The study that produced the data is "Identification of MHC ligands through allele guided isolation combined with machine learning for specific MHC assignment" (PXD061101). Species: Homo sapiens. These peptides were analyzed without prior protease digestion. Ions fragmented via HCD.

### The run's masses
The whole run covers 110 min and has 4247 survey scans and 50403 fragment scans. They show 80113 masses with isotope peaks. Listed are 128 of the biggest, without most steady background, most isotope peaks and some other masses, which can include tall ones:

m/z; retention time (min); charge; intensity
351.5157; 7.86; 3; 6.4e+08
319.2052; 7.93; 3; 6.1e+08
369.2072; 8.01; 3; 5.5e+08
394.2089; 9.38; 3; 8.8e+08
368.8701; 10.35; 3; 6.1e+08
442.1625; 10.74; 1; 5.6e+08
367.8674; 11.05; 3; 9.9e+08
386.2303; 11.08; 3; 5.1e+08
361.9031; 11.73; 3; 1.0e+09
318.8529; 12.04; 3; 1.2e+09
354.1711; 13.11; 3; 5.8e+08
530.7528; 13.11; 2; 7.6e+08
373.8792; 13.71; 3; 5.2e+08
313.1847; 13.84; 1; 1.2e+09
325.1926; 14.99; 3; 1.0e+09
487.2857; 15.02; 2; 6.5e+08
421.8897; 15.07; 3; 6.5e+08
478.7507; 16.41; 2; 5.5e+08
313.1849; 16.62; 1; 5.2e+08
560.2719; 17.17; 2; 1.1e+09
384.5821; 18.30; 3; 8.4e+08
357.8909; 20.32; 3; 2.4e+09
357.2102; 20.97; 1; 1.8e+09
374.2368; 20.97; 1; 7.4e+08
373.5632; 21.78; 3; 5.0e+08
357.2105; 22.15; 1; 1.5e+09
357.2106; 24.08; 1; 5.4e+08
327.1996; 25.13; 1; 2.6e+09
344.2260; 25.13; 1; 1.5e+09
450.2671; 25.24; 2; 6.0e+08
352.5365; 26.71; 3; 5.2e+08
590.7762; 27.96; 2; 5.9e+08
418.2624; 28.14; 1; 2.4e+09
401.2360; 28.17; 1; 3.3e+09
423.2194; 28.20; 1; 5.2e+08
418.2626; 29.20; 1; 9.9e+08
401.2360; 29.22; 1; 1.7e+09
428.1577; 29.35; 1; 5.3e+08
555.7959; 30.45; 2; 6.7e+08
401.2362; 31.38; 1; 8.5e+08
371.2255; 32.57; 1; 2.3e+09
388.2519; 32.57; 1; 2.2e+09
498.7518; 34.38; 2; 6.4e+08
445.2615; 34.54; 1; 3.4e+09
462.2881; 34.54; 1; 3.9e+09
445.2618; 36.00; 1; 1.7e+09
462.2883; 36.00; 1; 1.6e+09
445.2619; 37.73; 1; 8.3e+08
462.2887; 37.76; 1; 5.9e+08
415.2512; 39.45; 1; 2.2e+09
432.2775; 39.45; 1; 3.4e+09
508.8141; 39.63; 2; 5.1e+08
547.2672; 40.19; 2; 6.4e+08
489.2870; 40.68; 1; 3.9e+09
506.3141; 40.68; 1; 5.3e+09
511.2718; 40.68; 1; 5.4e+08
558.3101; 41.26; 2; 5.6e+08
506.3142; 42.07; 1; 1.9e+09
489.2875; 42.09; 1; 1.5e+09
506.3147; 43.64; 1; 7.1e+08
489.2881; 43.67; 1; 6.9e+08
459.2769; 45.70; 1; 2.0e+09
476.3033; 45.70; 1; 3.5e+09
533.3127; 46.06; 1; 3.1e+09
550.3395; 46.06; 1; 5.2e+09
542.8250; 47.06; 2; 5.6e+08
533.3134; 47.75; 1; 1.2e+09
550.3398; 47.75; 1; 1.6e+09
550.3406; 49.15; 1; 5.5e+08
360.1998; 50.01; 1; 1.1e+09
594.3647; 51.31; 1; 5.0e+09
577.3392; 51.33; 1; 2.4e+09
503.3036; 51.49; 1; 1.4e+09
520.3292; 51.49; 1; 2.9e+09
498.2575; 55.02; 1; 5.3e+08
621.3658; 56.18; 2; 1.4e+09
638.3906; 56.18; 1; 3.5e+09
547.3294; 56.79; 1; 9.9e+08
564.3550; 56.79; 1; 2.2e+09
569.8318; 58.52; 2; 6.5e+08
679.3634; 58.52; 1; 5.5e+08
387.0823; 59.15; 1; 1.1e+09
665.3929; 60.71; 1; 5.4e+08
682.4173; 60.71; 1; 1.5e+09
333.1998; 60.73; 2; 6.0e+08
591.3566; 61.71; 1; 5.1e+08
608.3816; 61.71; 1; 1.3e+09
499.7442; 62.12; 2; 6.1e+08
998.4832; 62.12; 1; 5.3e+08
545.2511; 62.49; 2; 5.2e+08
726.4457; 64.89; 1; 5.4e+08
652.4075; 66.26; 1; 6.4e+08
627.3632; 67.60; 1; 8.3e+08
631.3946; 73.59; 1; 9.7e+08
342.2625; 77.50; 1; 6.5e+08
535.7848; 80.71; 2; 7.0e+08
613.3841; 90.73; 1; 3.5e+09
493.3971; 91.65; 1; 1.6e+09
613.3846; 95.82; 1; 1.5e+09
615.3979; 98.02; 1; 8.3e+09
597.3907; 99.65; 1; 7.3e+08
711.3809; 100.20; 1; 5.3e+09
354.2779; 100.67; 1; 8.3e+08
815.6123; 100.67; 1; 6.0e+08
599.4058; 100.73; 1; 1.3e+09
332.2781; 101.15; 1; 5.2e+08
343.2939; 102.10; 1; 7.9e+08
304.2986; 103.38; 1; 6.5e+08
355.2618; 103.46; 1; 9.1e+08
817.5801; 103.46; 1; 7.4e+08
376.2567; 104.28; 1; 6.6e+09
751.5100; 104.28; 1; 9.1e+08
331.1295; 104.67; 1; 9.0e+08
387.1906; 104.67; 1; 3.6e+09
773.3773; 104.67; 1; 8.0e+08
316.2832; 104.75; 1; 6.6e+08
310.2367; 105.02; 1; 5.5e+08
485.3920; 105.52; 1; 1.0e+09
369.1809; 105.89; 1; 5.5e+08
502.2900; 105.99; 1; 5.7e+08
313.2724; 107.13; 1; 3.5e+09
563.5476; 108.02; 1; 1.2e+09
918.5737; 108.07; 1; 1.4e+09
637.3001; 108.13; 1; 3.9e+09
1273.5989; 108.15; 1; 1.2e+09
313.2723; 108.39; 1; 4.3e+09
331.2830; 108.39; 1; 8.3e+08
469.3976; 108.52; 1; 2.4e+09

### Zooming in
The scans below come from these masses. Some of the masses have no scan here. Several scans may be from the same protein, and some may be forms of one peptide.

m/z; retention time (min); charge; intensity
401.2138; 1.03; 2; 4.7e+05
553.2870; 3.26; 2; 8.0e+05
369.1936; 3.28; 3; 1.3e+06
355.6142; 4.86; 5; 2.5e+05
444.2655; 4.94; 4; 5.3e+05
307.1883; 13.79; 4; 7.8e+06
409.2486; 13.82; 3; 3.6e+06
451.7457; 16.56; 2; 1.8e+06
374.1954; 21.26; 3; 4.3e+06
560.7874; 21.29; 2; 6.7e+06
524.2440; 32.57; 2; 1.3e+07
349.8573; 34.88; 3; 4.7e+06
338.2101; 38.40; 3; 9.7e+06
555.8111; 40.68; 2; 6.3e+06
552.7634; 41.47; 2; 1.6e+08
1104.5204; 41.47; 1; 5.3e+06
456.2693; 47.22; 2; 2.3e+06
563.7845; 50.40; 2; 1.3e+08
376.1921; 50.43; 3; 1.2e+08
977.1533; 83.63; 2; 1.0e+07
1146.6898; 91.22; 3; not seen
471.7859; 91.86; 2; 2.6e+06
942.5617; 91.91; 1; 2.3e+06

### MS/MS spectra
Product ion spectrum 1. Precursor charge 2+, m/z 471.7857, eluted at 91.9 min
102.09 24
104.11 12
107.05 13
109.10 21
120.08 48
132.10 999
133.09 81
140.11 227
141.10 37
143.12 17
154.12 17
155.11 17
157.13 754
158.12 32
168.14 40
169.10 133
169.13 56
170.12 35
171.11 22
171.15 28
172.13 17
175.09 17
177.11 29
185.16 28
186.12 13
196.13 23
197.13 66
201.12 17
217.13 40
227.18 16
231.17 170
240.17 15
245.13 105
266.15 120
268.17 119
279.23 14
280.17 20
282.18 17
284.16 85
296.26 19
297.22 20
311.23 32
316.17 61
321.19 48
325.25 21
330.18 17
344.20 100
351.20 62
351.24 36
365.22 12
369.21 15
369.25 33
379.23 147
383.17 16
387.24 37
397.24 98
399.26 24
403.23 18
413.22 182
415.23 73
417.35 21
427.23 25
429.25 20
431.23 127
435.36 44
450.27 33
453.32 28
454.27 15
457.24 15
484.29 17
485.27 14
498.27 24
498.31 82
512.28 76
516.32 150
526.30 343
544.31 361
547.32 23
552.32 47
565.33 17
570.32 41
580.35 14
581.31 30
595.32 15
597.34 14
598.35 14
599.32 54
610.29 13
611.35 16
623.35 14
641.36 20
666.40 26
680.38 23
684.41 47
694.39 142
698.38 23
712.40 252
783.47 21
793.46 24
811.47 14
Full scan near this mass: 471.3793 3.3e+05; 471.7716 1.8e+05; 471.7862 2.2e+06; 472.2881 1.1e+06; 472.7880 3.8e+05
Identified fragments: 120.08 immonium F; 132.10 y1; 141.10 internal PA-CO; 143.12 internal AV-CO; 169.10 internal PA; 169.13 internal PV-CO; 171.11 internal AV; 197.13 internal PV; 201.12 internal SI; 217.13 a2; 231.17 y2; 245.13 b2; 266.15 internal PVS-H2O; 268.17 internal PAV; 282.18 internal IPA; 284.16 internal PVS; 344.20 b3; 369.21 internal SIPA; 397.24 internal PVSI; 399.26 y4; 403.23 a4; 413.22 b4-H2O; 431.23 b4; 516.32 a5; 526.30 b5-H2O; 544.31 b5; 565.33 internal PVSIPA; 623.35 b6-H2O; 641.36 b6; 684.41 a7; 694.39 b7-H2O; 712.40 b7; 783.47 a8; 793.46 b8-H2O; 811.47 b8
Proposed peptide: FPVSIPAVL 98%
Source protein: Transmembrane protein 18 (TMEM18, Q96B42)

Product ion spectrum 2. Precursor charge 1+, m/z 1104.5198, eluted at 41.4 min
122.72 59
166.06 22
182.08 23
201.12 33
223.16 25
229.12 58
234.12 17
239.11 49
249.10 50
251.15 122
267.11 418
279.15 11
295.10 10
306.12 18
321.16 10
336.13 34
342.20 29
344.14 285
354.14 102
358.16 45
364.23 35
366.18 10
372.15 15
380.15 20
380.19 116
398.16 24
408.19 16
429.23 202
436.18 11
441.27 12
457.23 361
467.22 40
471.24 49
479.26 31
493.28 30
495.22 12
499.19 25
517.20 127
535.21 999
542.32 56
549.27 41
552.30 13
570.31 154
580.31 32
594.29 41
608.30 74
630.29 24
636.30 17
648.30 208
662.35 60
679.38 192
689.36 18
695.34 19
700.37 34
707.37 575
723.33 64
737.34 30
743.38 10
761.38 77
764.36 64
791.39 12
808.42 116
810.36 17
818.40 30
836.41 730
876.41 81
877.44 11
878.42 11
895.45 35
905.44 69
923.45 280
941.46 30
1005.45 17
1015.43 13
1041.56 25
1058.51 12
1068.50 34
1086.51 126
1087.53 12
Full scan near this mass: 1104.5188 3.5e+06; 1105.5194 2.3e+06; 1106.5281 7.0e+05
Identified fragments: 182.08 y1; 201.12 a2; 223.16 internal IH-CO; 229.12 b2; 239.11 internal HE-CO; 249.10 internal HE-H2O; 251.15 internal IH; 267.11 internal HE; 336.13 internal HES-H2O; 342.20 internal DII; 344.14 b3; 354.14 internal HES; 358.16 internal EDI; 364.23 internal IIH; 380.15 y3-H2O; 380.19 internal IHE; 398.16 y3; 429.23 a4; 457.23 b4; 467.22 internal IHES; 471.24 internal EDII; 479.26 internal DIIH; 493.28 internal IIHE; 517.20 y4-H2O; 535.21 y4; 542.32 a5; 552.30 b5-H2O; 570.31 b5; 630.29 y5-H2O; 648.30 y5; 679.38 a6; 689.36 b6-H2O; 707.37 b6; 743.38 y6-H2O; 761.38 y6; 808.42 a7; 818.40 b7-H2O; 836.41 b7; 876.41 y7; 895.45 a8; 905.44 b8-H2O; 923.45 b8; 1005.45 y8; 1086.51 precursor-H2O
Proposed peptide: VEDIIHESY 99%
Source protein: ATP-dependent RNA helicase DDX50 (DDX50, Q9BQ39)

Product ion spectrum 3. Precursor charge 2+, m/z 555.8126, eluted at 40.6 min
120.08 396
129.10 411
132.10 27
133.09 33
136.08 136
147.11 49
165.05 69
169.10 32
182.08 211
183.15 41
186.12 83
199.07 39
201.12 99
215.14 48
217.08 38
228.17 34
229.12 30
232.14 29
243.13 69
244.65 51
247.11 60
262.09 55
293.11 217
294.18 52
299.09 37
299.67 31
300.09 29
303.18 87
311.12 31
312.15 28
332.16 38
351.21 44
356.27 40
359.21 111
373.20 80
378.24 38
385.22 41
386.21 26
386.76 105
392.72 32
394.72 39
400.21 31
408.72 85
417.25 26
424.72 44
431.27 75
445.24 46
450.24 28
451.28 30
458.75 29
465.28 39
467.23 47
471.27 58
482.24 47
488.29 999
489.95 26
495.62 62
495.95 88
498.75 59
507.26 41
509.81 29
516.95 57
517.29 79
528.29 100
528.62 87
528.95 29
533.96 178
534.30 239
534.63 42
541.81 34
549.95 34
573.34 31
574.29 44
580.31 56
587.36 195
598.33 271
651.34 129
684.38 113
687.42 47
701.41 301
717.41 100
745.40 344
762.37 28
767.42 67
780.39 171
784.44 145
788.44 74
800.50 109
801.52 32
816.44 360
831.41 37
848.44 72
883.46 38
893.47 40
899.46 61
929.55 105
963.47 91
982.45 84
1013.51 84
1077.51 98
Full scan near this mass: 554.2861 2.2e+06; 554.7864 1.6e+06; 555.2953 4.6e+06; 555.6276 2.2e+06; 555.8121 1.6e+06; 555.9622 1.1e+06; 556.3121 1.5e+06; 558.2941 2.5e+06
Identified fragments: 120.08 immonium F; 136.08 immonium Y; 182.08 y1; 228.17 b2; 293.11 y2-H2O; 311.12 y2; 356.27 b3; 465.28 b8++; 687.42 b6; 800.50 b7; 883.46 y7; 929.55 b8
Proposed peptide: KVKPSFLEY 98%
Source protein: Membrane-bound glycerophospholipid O-acyltransferase 1 (MBOAT1, Q6ZNC8)

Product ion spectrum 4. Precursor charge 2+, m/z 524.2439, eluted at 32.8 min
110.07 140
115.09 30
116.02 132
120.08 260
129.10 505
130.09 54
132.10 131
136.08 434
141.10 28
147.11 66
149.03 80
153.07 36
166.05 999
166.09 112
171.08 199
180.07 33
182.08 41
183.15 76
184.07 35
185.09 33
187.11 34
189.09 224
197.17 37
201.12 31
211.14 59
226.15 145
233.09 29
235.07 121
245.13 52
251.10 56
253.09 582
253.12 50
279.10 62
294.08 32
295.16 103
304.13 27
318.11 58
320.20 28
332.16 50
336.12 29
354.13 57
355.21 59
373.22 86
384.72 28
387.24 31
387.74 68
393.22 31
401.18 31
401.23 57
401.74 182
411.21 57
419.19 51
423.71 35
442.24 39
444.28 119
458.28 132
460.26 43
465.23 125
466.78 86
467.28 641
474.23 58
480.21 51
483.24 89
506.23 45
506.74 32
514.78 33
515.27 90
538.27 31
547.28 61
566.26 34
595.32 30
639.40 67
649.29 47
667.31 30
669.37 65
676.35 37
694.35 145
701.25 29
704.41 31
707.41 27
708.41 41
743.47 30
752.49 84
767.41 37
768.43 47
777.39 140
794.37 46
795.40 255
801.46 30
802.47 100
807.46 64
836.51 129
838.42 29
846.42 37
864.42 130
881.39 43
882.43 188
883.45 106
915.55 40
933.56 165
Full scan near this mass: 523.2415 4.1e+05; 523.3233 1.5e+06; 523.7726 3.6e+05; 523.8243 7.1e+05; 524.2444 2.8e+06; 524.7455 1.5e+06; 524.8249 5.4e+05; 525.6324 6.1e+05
Identified fragments: 120.08 immonium F; 166.05 y1; 189.09 y2-CH4SO; 226.15 b2; 235.07 y2-H2O; 253.09 y2; 332.16 internal PFS; 336.12 y3-H2O; 354.13 y3; 355.21 b3-H2O; 373.22 b3; 419.19 internal PFSS; 442.24 b4-H2O; 460.26 b4; 547.28 b5; 566.26 internal PFSSF; 667.31 internal PFSSFT; 676.35 b6-H2O; 694.35 b6; 767.41 a7; 777.39 b7-H2O; 795.40 b7; 864.42 b8-H2O; 882.43 b8
Proposed peptide: KPFSSFTSM[Oxidation] 99%
Source protein: Ras association domain-containing protein 6 (RASSF6, Q6ZTQ3)

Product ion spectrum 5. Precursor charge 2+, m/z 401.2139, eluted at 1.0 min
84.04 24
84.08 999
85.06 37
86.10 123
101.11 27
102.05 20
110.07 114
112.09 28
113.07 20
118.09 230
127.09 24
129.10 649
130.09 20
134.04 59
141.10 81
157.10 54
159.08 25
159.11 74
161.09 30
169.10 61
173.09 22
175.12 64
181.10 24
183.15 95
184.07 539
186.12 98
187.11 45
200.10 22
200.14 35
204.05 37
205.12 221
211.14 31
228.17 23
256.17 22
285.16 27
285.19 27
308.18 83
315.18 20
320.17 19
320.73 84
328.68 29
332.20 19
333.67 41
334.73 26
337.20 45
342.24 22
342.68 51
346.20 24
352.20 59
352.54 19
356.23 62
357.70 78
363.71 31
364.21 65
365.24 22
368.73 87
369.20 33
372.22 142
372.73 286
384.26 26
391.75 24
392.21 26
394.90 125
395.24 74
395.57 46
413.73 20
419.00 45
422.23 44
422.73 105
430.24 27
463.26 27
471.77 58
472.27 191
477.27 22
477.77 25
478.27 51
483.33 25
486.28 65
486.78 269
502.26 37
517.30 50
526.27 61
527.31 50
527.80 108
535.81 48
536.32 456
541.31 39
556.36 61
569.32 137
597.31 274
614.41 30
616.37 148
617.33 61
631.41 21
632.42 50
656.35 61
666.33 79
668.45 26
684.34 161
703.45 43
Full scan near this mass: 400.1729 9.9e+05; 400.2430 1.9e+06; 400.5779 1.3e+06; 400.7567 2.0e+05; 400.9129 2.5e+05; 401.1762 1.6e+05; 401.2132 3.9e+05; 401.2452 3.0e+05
Identified fragments: 112.09 immonium R-NH3; 118.09 y1; 159.08 b2; 187.11 y2-H2O; 205.12 y2; 315.18 b3; 333.67 b8-H2O++; 342.68 b8++; 392.21 precursor-H2O++; 526.27 b6; 569.32 a7; 597.31 b7; 656.35 a8; 666.33 b8-H2O; 684.34 b8
Proposed peptide: GTRGPGASV 80% or other 20%
Source protein: Large proline-rich protein BAG6 (BAG6, P46379), if the peptide is right

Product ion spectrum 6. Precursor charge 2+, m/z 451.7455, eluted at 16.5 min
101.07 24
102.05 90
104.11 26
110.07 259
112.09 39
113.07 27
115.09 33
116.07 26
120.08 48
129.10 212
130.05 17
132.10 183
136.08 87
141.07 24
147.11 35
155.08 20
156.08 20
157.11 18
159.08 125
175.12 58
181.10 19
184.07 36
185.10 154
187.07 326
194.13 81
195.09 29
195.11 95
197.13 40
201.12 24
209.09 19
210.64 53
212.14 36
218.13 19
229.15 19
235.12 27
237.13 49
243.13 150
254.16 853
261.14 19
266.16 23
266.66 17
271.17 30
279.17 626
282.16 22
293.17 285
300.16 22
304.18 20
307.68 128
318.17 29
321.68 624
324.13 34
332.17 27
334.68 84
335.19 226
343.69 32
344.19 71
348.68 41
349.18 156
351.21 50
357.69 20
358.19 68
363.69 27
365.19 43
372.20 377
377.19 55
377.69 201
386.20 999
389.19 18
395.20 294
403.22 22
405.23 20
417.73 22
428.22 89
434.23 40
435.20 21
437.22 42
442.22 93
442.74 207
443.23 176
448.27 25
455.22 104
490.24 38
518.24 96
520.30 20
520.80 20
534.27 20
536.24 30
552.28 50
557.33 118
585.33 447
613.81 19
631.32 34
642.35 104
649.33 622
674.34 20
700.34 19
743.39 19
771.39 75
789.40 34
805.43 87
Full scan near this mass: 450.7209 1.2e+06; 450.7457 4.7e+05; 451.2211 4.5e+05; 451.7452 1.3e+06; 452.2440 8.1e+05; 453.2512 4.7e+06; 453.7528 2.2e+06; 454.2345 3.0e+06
Identified fragments: 102.05 immonium E; 110.07 immonium H; 112.09 immonium R-NH3; 132.10 y1; 159.08 internal GE-CO; 187.07 internal GE; 195.09 internal HG; 195.11 internal PP; 235.12 internal PH; 237.13 b2-NH3; 243.13 y2-H2O; 254.16 b2; 261.14 y2; 293.17 b5++; 300.16 y3-H2O; 318.17 y3; 321.68 b6++; 324.13 internal HGE; 332.17 internal PPH; 351.21 b3; 377.19 b7-H2O++; 386.20 b7++; 389.19 internal PPHG; 403.22 y7++; 442.74 precursor-H2O++; 443.23 precursor-NH3++; 448.27 b4; 455.22 y4; 518.24 internal PPHGE; 534.27 y5-H2O; 552.28 y5; 557.33 a5; 585.33 b5; 631.32 y6-H2O; 642.35 b6; 649.33 y6; 743.39 a7; 771.39 b7; 805.43 y7
Proposed peptide: PRPPHGEL 99%
Source protein: Thymidylate synthase (TYMS, P04818)

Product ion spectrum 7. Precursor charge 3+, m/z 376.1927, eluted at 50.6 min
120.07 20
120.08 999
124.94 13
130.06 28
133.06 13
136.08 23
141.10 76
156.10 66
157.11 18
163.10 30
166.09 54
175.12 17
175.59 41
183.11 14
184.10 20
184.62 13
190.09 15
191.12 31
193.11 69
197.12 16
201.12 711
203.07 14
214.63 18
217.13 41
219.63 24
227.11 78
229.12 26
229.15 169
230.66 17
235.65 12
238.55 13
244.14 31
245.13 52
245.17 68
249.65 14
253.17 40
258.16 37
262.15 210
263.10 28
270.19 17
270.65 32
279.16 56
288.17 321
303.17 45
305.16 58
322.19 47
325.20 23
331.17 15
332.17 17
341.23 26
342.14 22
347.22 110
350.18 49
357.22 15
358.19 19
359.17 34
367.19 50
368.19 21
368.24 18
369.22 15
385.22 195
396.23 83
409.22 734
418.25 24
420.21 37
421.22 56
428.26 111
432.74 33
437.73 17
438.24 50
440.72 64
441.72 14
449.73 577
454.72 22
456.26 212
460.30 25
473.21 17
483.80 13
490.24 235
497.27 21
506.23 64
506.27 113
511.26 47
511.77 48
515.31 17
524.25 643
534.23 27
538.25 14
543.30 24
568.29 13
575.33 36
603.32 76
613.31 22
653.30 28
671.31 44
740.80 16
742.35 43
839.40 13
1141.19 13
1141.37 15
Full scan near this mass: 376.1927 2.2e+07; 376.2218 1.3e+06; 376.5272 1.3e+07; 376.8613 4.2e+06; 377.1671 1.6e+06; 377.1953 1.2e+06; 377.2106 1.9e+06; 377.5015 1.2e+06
Identified fragments: 120.08 immonium F; 166.09 y1; 193.11 b3++; 201.12 a2; 203.07 internal DS; 219.63 b4-H2O++; 229.12 b2; 244.14 internal SR; 263.10 internal FD; 270.19 internal IR; 305.16 y2-NH3; 322.19 y2; 341.23 internal IRA; 357.22 a3; 359.17 internal DSR; 368.19 b3-NH3; 385.22 b3; 409.22 y3; 428.26 a4; 438.24 b4-H2O; 440.72 y7-H2O++; 449.73 y7++; 456.26 b4; 490.24 internal RAFD; 497.27 y8-H2O++; 506.23 y4-H2O; 506.27 y8++; 524.25 y4; 575.33 a5; 603.32 b5; 653.30 y5-H2O; 671.31 y5; 742.35 y6
Proposed peptide: DIRAFDSRF 99%
Source protein: 5'-3' exoribonuclease 1 (XRN1, Q8IZH2)

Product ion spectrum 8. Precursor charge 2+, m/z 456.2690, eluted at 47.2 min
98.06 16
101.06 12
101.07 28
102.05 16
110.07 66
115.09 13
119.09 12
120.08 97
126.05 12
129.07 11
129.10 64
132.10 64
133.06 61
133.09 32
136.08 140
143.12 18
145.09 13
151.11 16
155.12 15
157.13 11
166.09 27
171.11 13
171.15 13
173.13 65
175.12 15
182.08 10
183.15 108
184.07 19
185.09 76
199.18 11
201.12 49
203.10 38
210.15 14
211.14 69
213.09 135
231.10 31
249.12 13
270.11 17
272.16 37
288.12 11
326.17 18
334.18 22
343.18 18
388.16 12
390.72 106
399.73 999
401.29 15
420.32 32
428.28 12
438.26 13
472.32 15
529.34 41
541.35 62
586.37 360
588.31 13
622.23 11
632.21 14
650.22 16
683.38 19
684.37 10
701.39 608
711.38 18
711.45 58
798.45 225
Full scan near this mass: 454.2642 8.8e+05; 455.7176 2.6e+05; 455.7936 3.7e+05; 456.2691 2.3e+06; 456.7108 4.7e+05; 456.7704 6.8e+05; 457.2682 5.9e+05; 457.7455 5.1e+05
Identified fragments: 101.07 internal GA-CO; 129.07 internal GA; 132.10 y1; 183.15 a2; 185.09 internal PD-CO; 211.14 b2; 213.09 internal PD; 270.11 internal PDG; 326.17 b3; 334.18 b7++; 390.72 b8++; 399.73 y8++; 401.29 y3; 472.32 y4; 529.34 y5; 586.37 y6; 683.38 y7-H2O; 684.37 y7-NH3; 701.39 y7; 798.45 y8
Proposed peptide: LPDGGARLL 99%
Source protein: tRNA-splicing endonuclease subunit Sen54 (TSEN54, Q7Z6J9)

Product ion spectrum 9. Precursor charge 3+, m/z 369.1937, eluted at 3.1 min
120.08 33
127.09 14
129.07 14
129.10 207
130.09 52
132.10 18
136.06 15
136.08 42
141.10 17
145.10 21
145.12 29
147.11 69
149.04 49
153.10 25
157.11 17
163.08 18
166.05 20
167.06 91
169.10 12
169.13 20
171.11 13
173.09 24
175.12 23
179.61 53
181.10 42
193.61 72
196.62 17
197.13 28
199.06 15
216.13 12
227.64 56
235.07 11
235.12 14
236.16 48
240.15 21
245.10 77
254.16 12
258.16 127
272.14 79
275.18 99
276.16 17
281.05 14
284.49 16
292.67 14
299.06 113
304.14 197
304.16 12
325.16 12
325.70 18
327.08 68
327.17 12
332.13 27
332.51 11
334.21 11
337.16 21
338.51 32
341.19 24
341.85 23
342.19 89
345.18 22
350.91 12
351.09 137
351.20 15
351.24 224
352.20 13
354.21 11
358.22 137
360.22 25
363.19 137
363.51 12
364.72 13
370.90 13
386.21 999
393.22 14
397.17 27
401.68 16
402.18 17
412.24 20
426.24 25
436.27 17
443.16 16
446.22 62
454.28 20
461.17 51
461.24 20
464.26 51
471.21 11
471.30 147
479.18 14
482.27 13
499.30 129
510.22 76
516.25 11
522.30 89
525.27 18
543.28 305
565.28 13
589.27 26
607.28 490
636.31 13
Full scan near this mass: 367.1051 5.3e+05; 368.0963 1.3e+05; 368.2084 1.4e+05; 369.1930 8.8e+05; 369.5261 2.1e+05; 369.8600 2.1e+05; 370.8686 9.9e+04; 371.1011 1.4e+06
Identified fragments: 129.10 y1-H2O; 130.09 y1-NH3; 147.11 y1; 173.09 y3-H2O++; 193.61 b3++; 235.07 internal M[Oxidation]S; 240.15 b2-H2O; 245.10 internal PM[Oxidation]; 258.16 b2; 272.14 y5-CH4SO++; 276.16 y2; 304.14 y5++; 332.13 internal PM[Oxidation]S; 345.18 y3-H2O; 358.22 a3; 363.19 y3; 363.51 precursor-NH3+++; 386.21 b3; 446.22 y4-CH4SO; 461.17 internal PM[Oxidation]SE; 471.30 a4; 482.27 b4-NH3; 499.30 b4; 510.22 y4; 543.28 y5-CH4SO; 589.27 y5-H2O; 607.28 y5
Proposed peptide: RTQIPM[Oxidation]SEK 99%
Source protein: Ras association domain-containing protein 6 (RASSF6, Q6ZTQ3)

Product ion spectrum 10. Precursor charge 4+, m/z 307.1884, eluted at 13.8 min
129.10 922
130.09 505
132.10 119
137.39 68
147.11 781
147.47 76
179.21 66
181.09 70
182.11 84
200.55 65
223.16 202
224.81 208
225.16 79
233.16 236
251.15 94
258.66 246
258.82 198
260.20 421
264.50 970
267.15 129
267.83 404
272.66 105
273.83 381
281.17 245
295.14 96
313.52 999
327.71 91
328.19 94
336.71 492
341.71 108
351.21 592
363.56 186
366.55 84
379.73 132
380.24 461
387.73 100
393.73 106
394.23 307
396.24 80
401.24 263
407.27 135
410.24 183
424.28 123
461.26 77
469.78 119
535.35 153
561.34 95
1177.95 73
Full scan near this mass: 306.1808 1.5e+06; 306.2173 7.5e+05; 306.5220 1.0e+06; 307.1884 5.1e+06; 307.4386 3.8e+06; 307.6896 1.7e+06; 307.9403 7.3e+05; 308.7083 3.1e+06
Identified fragments: 129.10 y1-H2O; 130.09 y1-NH3; 147.11 y1; 182.11 b4+++; 223.16 a2; 224.81 b5+++; 251.15 b2; 260.20 y2; 272.66 b4++; 273.83 b6+++; 328.19 b5-NH3++; 336.71 b5++; 363.56 y8+++; 407.27 y3; 410.24 b6++; 535.35 internal IRHK
Proposed peptide: HIRHKFFLK 99%
Source protein: 5'-3' exoribonuclease 1 (XRN1, Q8IZH2)

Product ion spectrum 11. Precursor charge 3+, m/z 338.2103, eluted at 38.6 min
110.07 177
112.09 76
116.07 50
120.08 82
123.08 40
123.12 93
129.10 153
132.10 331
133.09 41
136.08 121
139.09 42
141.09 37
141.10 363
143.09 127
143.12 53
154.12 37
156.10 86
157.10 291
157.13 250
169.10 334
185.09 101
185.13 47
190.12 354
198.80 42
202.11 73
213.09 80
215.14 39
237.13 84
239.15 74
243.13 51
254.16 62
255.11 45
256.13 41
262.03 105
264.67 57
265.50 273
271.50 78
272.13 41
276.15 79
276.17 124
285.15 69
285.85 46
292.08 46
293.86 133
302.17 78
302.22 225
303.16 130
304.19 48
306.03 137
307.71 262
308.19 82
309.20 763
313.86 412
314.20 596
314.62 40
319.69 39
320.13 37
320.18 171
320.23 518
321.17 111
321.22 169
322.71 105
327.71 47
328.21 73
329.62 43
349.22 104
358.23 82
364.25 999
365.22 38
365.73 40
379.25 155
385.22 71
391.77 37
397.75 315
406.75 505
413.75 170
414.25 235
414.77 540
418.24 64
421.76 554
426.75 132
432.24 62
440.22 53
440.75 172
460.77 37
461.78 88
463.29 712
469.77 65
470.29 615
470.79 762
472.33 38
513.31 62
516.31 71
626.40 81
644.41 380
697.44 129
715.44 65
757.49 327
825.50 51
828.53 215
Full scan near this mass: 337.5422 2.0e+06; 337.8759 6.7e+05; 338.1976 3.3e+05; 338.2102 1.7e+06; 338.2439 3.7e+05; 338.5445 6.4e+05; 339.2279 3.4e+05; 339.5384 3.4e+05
Identified fragments: 112.09 immonium R-NH3; 132.10 y1; 157.10 a2; 185.09 b2; 256.13 b3; 309.20 y8+++; 314.20 y5-NH3++; 322.71 y5++; 379.25 y6++; 385.22 internal RLD; 414.77 y7++; 463.29 y8++; 513.31 internal KRLD; 516.31 y4; 626.40 y5-H2O; 644.41 y5; 757.49 y6; 828.53 y7
Proposed peptide: SPALKRLDL 99%
Source protein: Conserved oligomeric Golgi complex subunit 1 (COG1, Q8WTW3)

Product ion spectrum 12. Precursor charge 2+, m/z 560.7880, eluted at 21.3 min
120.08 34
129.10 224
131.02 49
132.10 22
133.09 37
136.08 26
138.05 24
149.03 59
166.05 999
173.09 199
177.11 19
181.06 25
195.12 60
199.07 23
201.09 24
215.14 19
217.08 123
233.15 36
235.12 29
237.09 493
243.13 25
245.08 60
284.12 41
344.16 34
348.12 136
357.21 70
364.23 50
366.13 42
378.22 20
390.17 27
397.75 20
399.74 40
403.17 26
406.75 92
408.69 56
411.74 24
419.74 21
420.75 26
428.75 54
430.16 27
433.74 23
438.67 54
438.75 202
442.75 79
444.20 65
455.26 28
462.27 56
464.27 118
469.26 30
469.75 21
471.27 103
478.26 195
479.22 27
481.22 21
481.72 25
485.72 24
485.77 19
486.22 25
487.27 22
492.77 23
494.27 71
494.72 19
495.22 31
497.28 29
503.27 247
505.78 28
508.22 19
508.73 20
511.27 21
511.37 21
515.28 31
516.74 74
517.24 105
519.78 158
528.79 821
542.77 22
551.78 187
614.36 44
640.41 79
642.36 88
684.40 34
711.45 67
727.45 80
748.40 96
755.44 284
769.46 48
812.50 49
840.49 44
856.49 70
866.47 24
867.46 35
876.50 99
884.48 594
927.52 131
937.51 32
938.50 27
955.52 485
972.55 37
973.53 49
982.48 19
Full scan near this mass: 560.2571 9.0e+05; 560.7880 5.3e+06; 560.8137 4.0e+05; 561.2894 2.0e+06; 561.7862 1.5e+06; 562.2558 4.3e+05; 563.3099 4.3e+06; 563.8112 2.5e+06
Identified fragments: 166.05 y1; 173.09 y2-CH4SO; 201.09 internal EA; 215.14 internal LE-CO; 217.08 a2; 237.09 y2; 243.13 internal LE; 245.08 b2; 348.12 y3-H2O; 366.13 y3; 378.22 b6++; 406.75 y7-CH4SO++; 433.74 b7-H2O++; 438.75 y7++; 442.75 b7++; 469.26 b8-H2O++; 469.75 b8-NH3++; 471.27 y8-CH4SO++; 478.26 b8++; 479.22 y4; 494.27 y8-H2O++; 503.27 y8++; 511.27 b4-H2O; 511.37 internal KRLL; 528.79 precursor-CH4SO++; 551.78 precursor-H2O++; 614.36 a5; 642.36 b5; 684.40 y6-CH4SO; 727.45 a6; 748.40 y6; 755.44 b6; 812.50 y7-CH4SO; 856.49 a7; 866.47 b7-H2O; 867.46 b7-NH3; 876.50 y7; 884.48 b7; 927.52 a8; 937.51 b8-H2O; 938.50 b8-NH3; 955.52 b8
Proposed peptide: DEKRLLEAM[Oxidation] 99%
Source protein: 5'-3' exoribonuclease 1 (XRN1, Q8IZH2)

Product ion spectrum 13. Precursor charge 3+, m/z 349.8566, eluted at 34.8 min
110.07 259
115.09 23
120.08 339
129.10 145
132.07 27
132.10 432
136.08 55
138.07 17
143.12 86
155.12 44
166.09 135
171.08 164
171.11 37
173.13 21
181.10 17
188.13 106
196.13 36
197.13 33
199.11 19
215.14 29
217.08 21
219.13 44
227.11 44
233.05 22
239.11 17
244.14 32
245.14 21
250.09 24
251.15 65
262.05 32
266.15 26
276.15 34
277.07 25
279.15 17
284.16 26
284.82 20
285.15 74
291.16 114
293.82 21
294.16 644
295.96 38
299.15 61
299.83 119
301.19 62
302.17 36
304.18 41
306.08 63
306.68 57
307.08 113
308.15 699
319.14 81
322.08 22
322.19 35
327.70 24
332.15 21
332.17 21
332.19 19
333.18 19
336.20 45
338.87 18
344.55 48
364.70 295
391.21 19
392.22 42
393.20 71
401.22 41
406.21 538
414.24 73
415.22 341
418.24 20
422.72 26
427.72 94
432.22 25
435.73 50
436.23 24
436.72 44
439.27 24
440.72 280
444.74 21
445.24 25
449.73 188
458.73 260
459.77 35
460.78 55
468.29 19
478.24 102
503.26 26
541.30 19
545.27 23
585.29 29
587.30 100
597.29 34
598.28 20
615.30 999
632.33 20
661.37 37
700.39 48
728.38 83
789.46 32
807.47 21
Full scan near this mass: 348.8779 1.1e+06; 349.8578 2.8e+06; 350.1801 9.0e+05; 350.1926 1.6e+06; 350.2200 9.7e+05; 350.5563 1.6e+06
Identified fragments: 110.07 immonium H; 120.08 immonium F; 132.10 y1; 197.13 internal LT-H2O; 215.14 internal LT; 219.13 y2; 227.11 b2-NH3; 244.14 b2; 251.15 internal HL; 299.15 b5-H2O++; 302.17 y3-H2O; 304.18 internal RF; 308.15 b5++; 364.70 b6++; 391.21 b3; 406.21 b7-H2O++; 415.22 b7++; 449.73 b8-H2O++; 458.73 b8++; 478.24 b4; 587.30 a5; 597.29 b5-H2O; 615.30 b5; 700.39 a6; 728.38 b6
Proposed peptide: SRFSHLTSL 99%
Source protein: La-related protein 1 (LARP1, Q6PKG0)

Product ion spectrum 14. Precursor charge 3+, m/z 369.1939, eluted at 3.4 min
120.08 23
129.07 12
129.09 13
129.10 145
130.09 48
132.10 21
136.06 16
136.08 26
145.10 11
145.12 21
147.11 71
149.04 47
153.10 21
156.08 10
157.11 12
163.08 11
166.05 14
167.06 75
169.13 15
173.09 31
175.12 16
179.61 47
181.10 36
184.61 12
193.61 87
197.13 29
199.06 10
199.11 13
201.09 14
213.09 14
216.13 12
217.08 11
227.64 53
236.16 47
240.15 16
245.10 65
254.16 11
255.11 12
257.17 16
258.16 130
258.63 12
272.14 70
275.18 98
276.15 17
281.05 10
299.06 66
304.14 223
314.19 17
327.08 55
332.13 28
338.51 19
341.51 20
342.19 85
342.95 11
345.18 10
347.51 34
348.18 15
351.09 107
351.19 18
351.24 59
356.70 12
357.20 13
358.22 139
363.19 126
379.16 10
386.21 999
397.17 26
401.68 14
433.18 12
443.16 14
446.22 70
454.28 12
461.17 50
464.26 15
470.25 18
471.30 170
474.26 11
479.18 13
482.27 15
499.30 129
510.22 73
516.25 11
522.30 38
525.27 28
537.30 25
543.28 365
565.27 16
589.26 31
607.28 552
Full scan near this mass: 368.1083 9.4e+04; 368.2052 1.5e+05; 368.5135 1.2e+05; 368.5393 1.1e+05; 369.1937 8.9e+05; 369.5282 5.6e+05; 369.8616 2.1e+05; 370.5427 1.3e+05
The same precursor as scan 9 and at about the same time. Shared peaks include that scan's b3++, b4, y1, y2, y3, y4, y5 and y5++.
Identified fragments: 129.10 y1-H2O; 130.09 y1-NH3; 147.11 y1; 173.09 y3-H2O++; 184.61 b3-H2O++; 193.61 b3++; 217.08 internal SE; 240.15 b2-H2O; 245.10 internal PM[Oxidation]; 258.16 b2; 272.14 y5-CH4SO++; 276.15 y2; 304.14 y5++; 332.13 internal PM[Oxidation]S; 345.18 y3-H2O; 358.22 a3; 363.19 y3; 386.21 b3; 446.22 y4-CH4SO; 461.17 internal PM[Oxidation]SE; 471.30 a4; 482.27 b4-NH3; 499.30 b4; 510.22 y4; 543.28 y5-CH4SO; 589.26 y5-H2O; 607.28 y5
Proposed peptide: RTQIPM[Oxidation]SEK 99%
Source protein: Ras association domain-containing protein 6 (RASSF6, Q6ZTQ3)

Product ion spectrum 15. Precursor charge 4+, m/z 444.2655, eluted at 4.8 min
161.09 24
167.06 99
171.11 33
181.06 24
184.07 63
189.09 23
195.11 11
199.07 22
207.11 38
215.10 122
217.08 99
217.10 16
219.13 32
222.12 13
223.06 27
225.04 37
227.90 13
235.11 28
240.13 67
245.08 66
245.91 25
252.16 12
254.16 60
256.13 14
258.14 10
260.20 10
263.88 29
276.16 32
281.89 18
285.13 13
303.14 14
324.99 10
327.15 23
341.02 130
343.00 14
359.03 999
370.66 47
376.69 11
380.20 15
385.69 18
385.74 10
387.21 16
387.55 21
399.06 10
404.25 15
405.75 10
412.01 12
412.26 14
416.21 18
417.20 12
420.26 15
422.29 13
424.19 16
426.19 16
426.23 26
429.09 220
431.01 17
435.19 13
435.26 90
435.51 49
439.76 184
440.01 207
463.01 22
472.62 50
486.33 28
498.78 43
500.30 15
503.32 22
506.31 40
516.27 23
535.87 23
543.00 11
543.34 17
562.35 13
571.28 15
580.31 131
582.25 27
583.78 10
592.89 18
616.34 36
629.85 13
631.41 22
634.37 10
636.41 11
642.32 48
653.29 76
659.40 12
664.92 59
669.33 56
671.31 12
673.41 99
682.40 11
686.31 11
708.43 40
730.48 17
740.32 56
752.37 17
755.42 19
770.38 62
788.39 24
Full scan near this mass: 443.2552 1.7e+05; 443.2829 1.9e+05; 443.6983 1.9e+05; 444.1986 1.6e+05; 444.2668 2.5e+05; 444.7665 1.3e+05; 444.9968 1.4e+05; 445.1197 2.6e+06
Identified fragments: 215.10 b4-NH3++; 240.13 b2-H2O; 252.16 y4++; 258.14 b2; 276.16 y2; 404.25 y3; 412.01 y15++++; 412.26 y15++++ iso1; 422.29 y7++; 439.76 precursor-H2O++++; 440.01 precursor-NH3++++; 472.62 y13+++; 486.33 y8++; 500.30 b14+++; 503.32 y4; 506.31 y14+++; 535.87 y9++; 543.00 b15+++; 543.34 b15+++ iso1; 592.89 y10++; 631.41 y5; 636.41 y11++; 664.92 y12++; 686.31 b7-H2O; 708.43 y13++; 730.48 y6
Proposed peptide: EKTSGSNVKIVKVKKE 99%
Source protein: ATP synthase F(1) complex subunit epsilon, mitochondrial (ATP5F1E, P56381)

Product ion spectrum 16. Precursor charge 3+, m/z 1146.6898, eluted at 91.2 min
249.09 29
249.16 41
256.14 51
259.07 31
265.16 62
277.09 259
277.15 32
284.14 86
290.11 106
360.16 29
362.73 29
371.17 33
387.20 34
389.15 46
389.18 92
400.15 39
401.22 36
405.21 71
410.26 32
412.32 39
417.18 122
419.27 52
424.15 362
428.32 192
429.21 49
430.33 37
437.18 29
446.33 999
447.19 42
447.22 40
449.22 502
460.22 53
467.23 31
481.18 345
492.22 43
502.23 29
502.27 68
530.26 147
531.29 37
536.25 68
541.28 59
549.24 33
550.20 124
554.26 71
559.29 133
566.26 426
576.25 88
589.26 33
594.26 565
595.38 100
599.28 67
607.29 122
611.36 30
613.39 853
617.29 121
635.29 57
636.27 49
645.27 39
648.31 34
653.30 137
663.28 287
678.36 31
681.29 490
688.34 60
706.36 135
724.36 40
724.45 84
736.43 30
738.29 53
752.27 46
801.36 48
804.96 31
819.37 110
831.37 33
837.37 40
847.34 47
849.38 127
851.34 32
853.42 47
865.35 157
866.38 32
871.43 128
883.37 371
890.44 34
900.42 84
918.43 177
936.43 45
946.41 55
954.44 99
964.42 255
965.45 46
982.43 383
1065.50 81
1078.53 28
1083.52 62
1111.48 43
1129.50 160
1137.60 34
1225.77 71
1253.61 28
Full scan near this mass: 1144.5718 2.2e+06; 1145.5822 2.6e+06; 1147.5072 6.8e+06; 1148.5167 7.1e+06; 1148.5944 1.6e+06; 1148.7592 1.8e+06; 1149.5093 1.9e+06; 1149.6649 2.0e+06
Identified fragments: none
Proposed peptide: unidentified

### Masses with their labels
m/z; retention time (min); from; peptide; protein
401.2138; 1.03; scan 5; GTRGPGASV (uncertain); BAG6, if the peptide is right
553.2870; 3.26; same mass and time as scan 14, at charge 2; RTQIPM[Oxidation]SEK; RASSF6
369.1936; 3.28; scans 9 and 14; RTQIPM[Oxidation]SEK; RASSF6
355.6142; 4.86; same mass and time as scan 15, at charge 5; EKTSGSNVKIVKVKKE; ATP5F1E
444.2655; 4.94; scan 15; EKTSGSNVKIVKVKKE; ATP5F1E
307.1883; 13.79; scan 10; HIRHKFFLK; XRN1
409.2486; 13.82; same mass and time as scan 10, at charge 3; HIRHKFFLK; XRN1
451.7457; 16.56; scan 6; PRPPHGEL; TYMS
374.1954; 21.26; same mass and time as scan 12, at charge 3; DEKRLLEAM[Oxidation]; XRN1
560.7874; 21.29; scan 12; DEKRLLEAM[Oxidation]; XRN1
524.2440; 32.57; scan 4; KPFSSFTSM[Oxidation]; RASSF6
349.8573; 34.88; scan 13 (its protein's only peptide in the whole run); SRFSHLTSL; LARP1 (rests on one peptide)
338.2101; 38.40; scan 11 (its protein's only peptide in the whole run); SPALKRLDL; COG1 (rests on one peptide)
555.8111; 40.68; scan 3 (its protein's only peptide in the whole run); KVKPSFLEY; MBOAT1 (rests on one peptide)
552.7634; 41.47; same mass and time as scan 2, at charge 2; VEDIIHESY; DDX50
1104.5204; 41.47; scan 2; VEDIIHESY; DDX50
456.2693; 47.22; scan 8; LPDGGARLL; TSEN54
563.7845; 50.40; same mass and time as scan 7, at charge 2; DIRAFDSRF; XRN1
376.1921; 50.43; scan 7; DIRAFDSRF; XRN1
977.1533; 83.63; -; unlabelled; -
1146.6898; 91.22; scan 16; unlabelled; -
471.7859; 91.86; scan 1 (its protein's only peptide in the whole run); FPVSIPAVL; TMEM18 (rests on one peptide)
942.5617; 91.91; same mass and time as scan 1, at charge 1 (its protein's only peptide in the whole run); FPVSIPAVL; TMEM18 (rests on one peptide)

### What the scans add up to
- Scans 4, 9 and 14: 2 peptides of Ras association domain-containing protein 6 (RASSF6, Q6ZTQ3). These scans cover residues 110-118 and 146-154 of its 369 residues.
- Scans 7, 10 and 12: 3 peptides of 5'-3' exoribonuclease 1 (XRN1, Q8IZH2). These scans cover residues 570-578, 664-672 and 835-843 of its 1706 residues.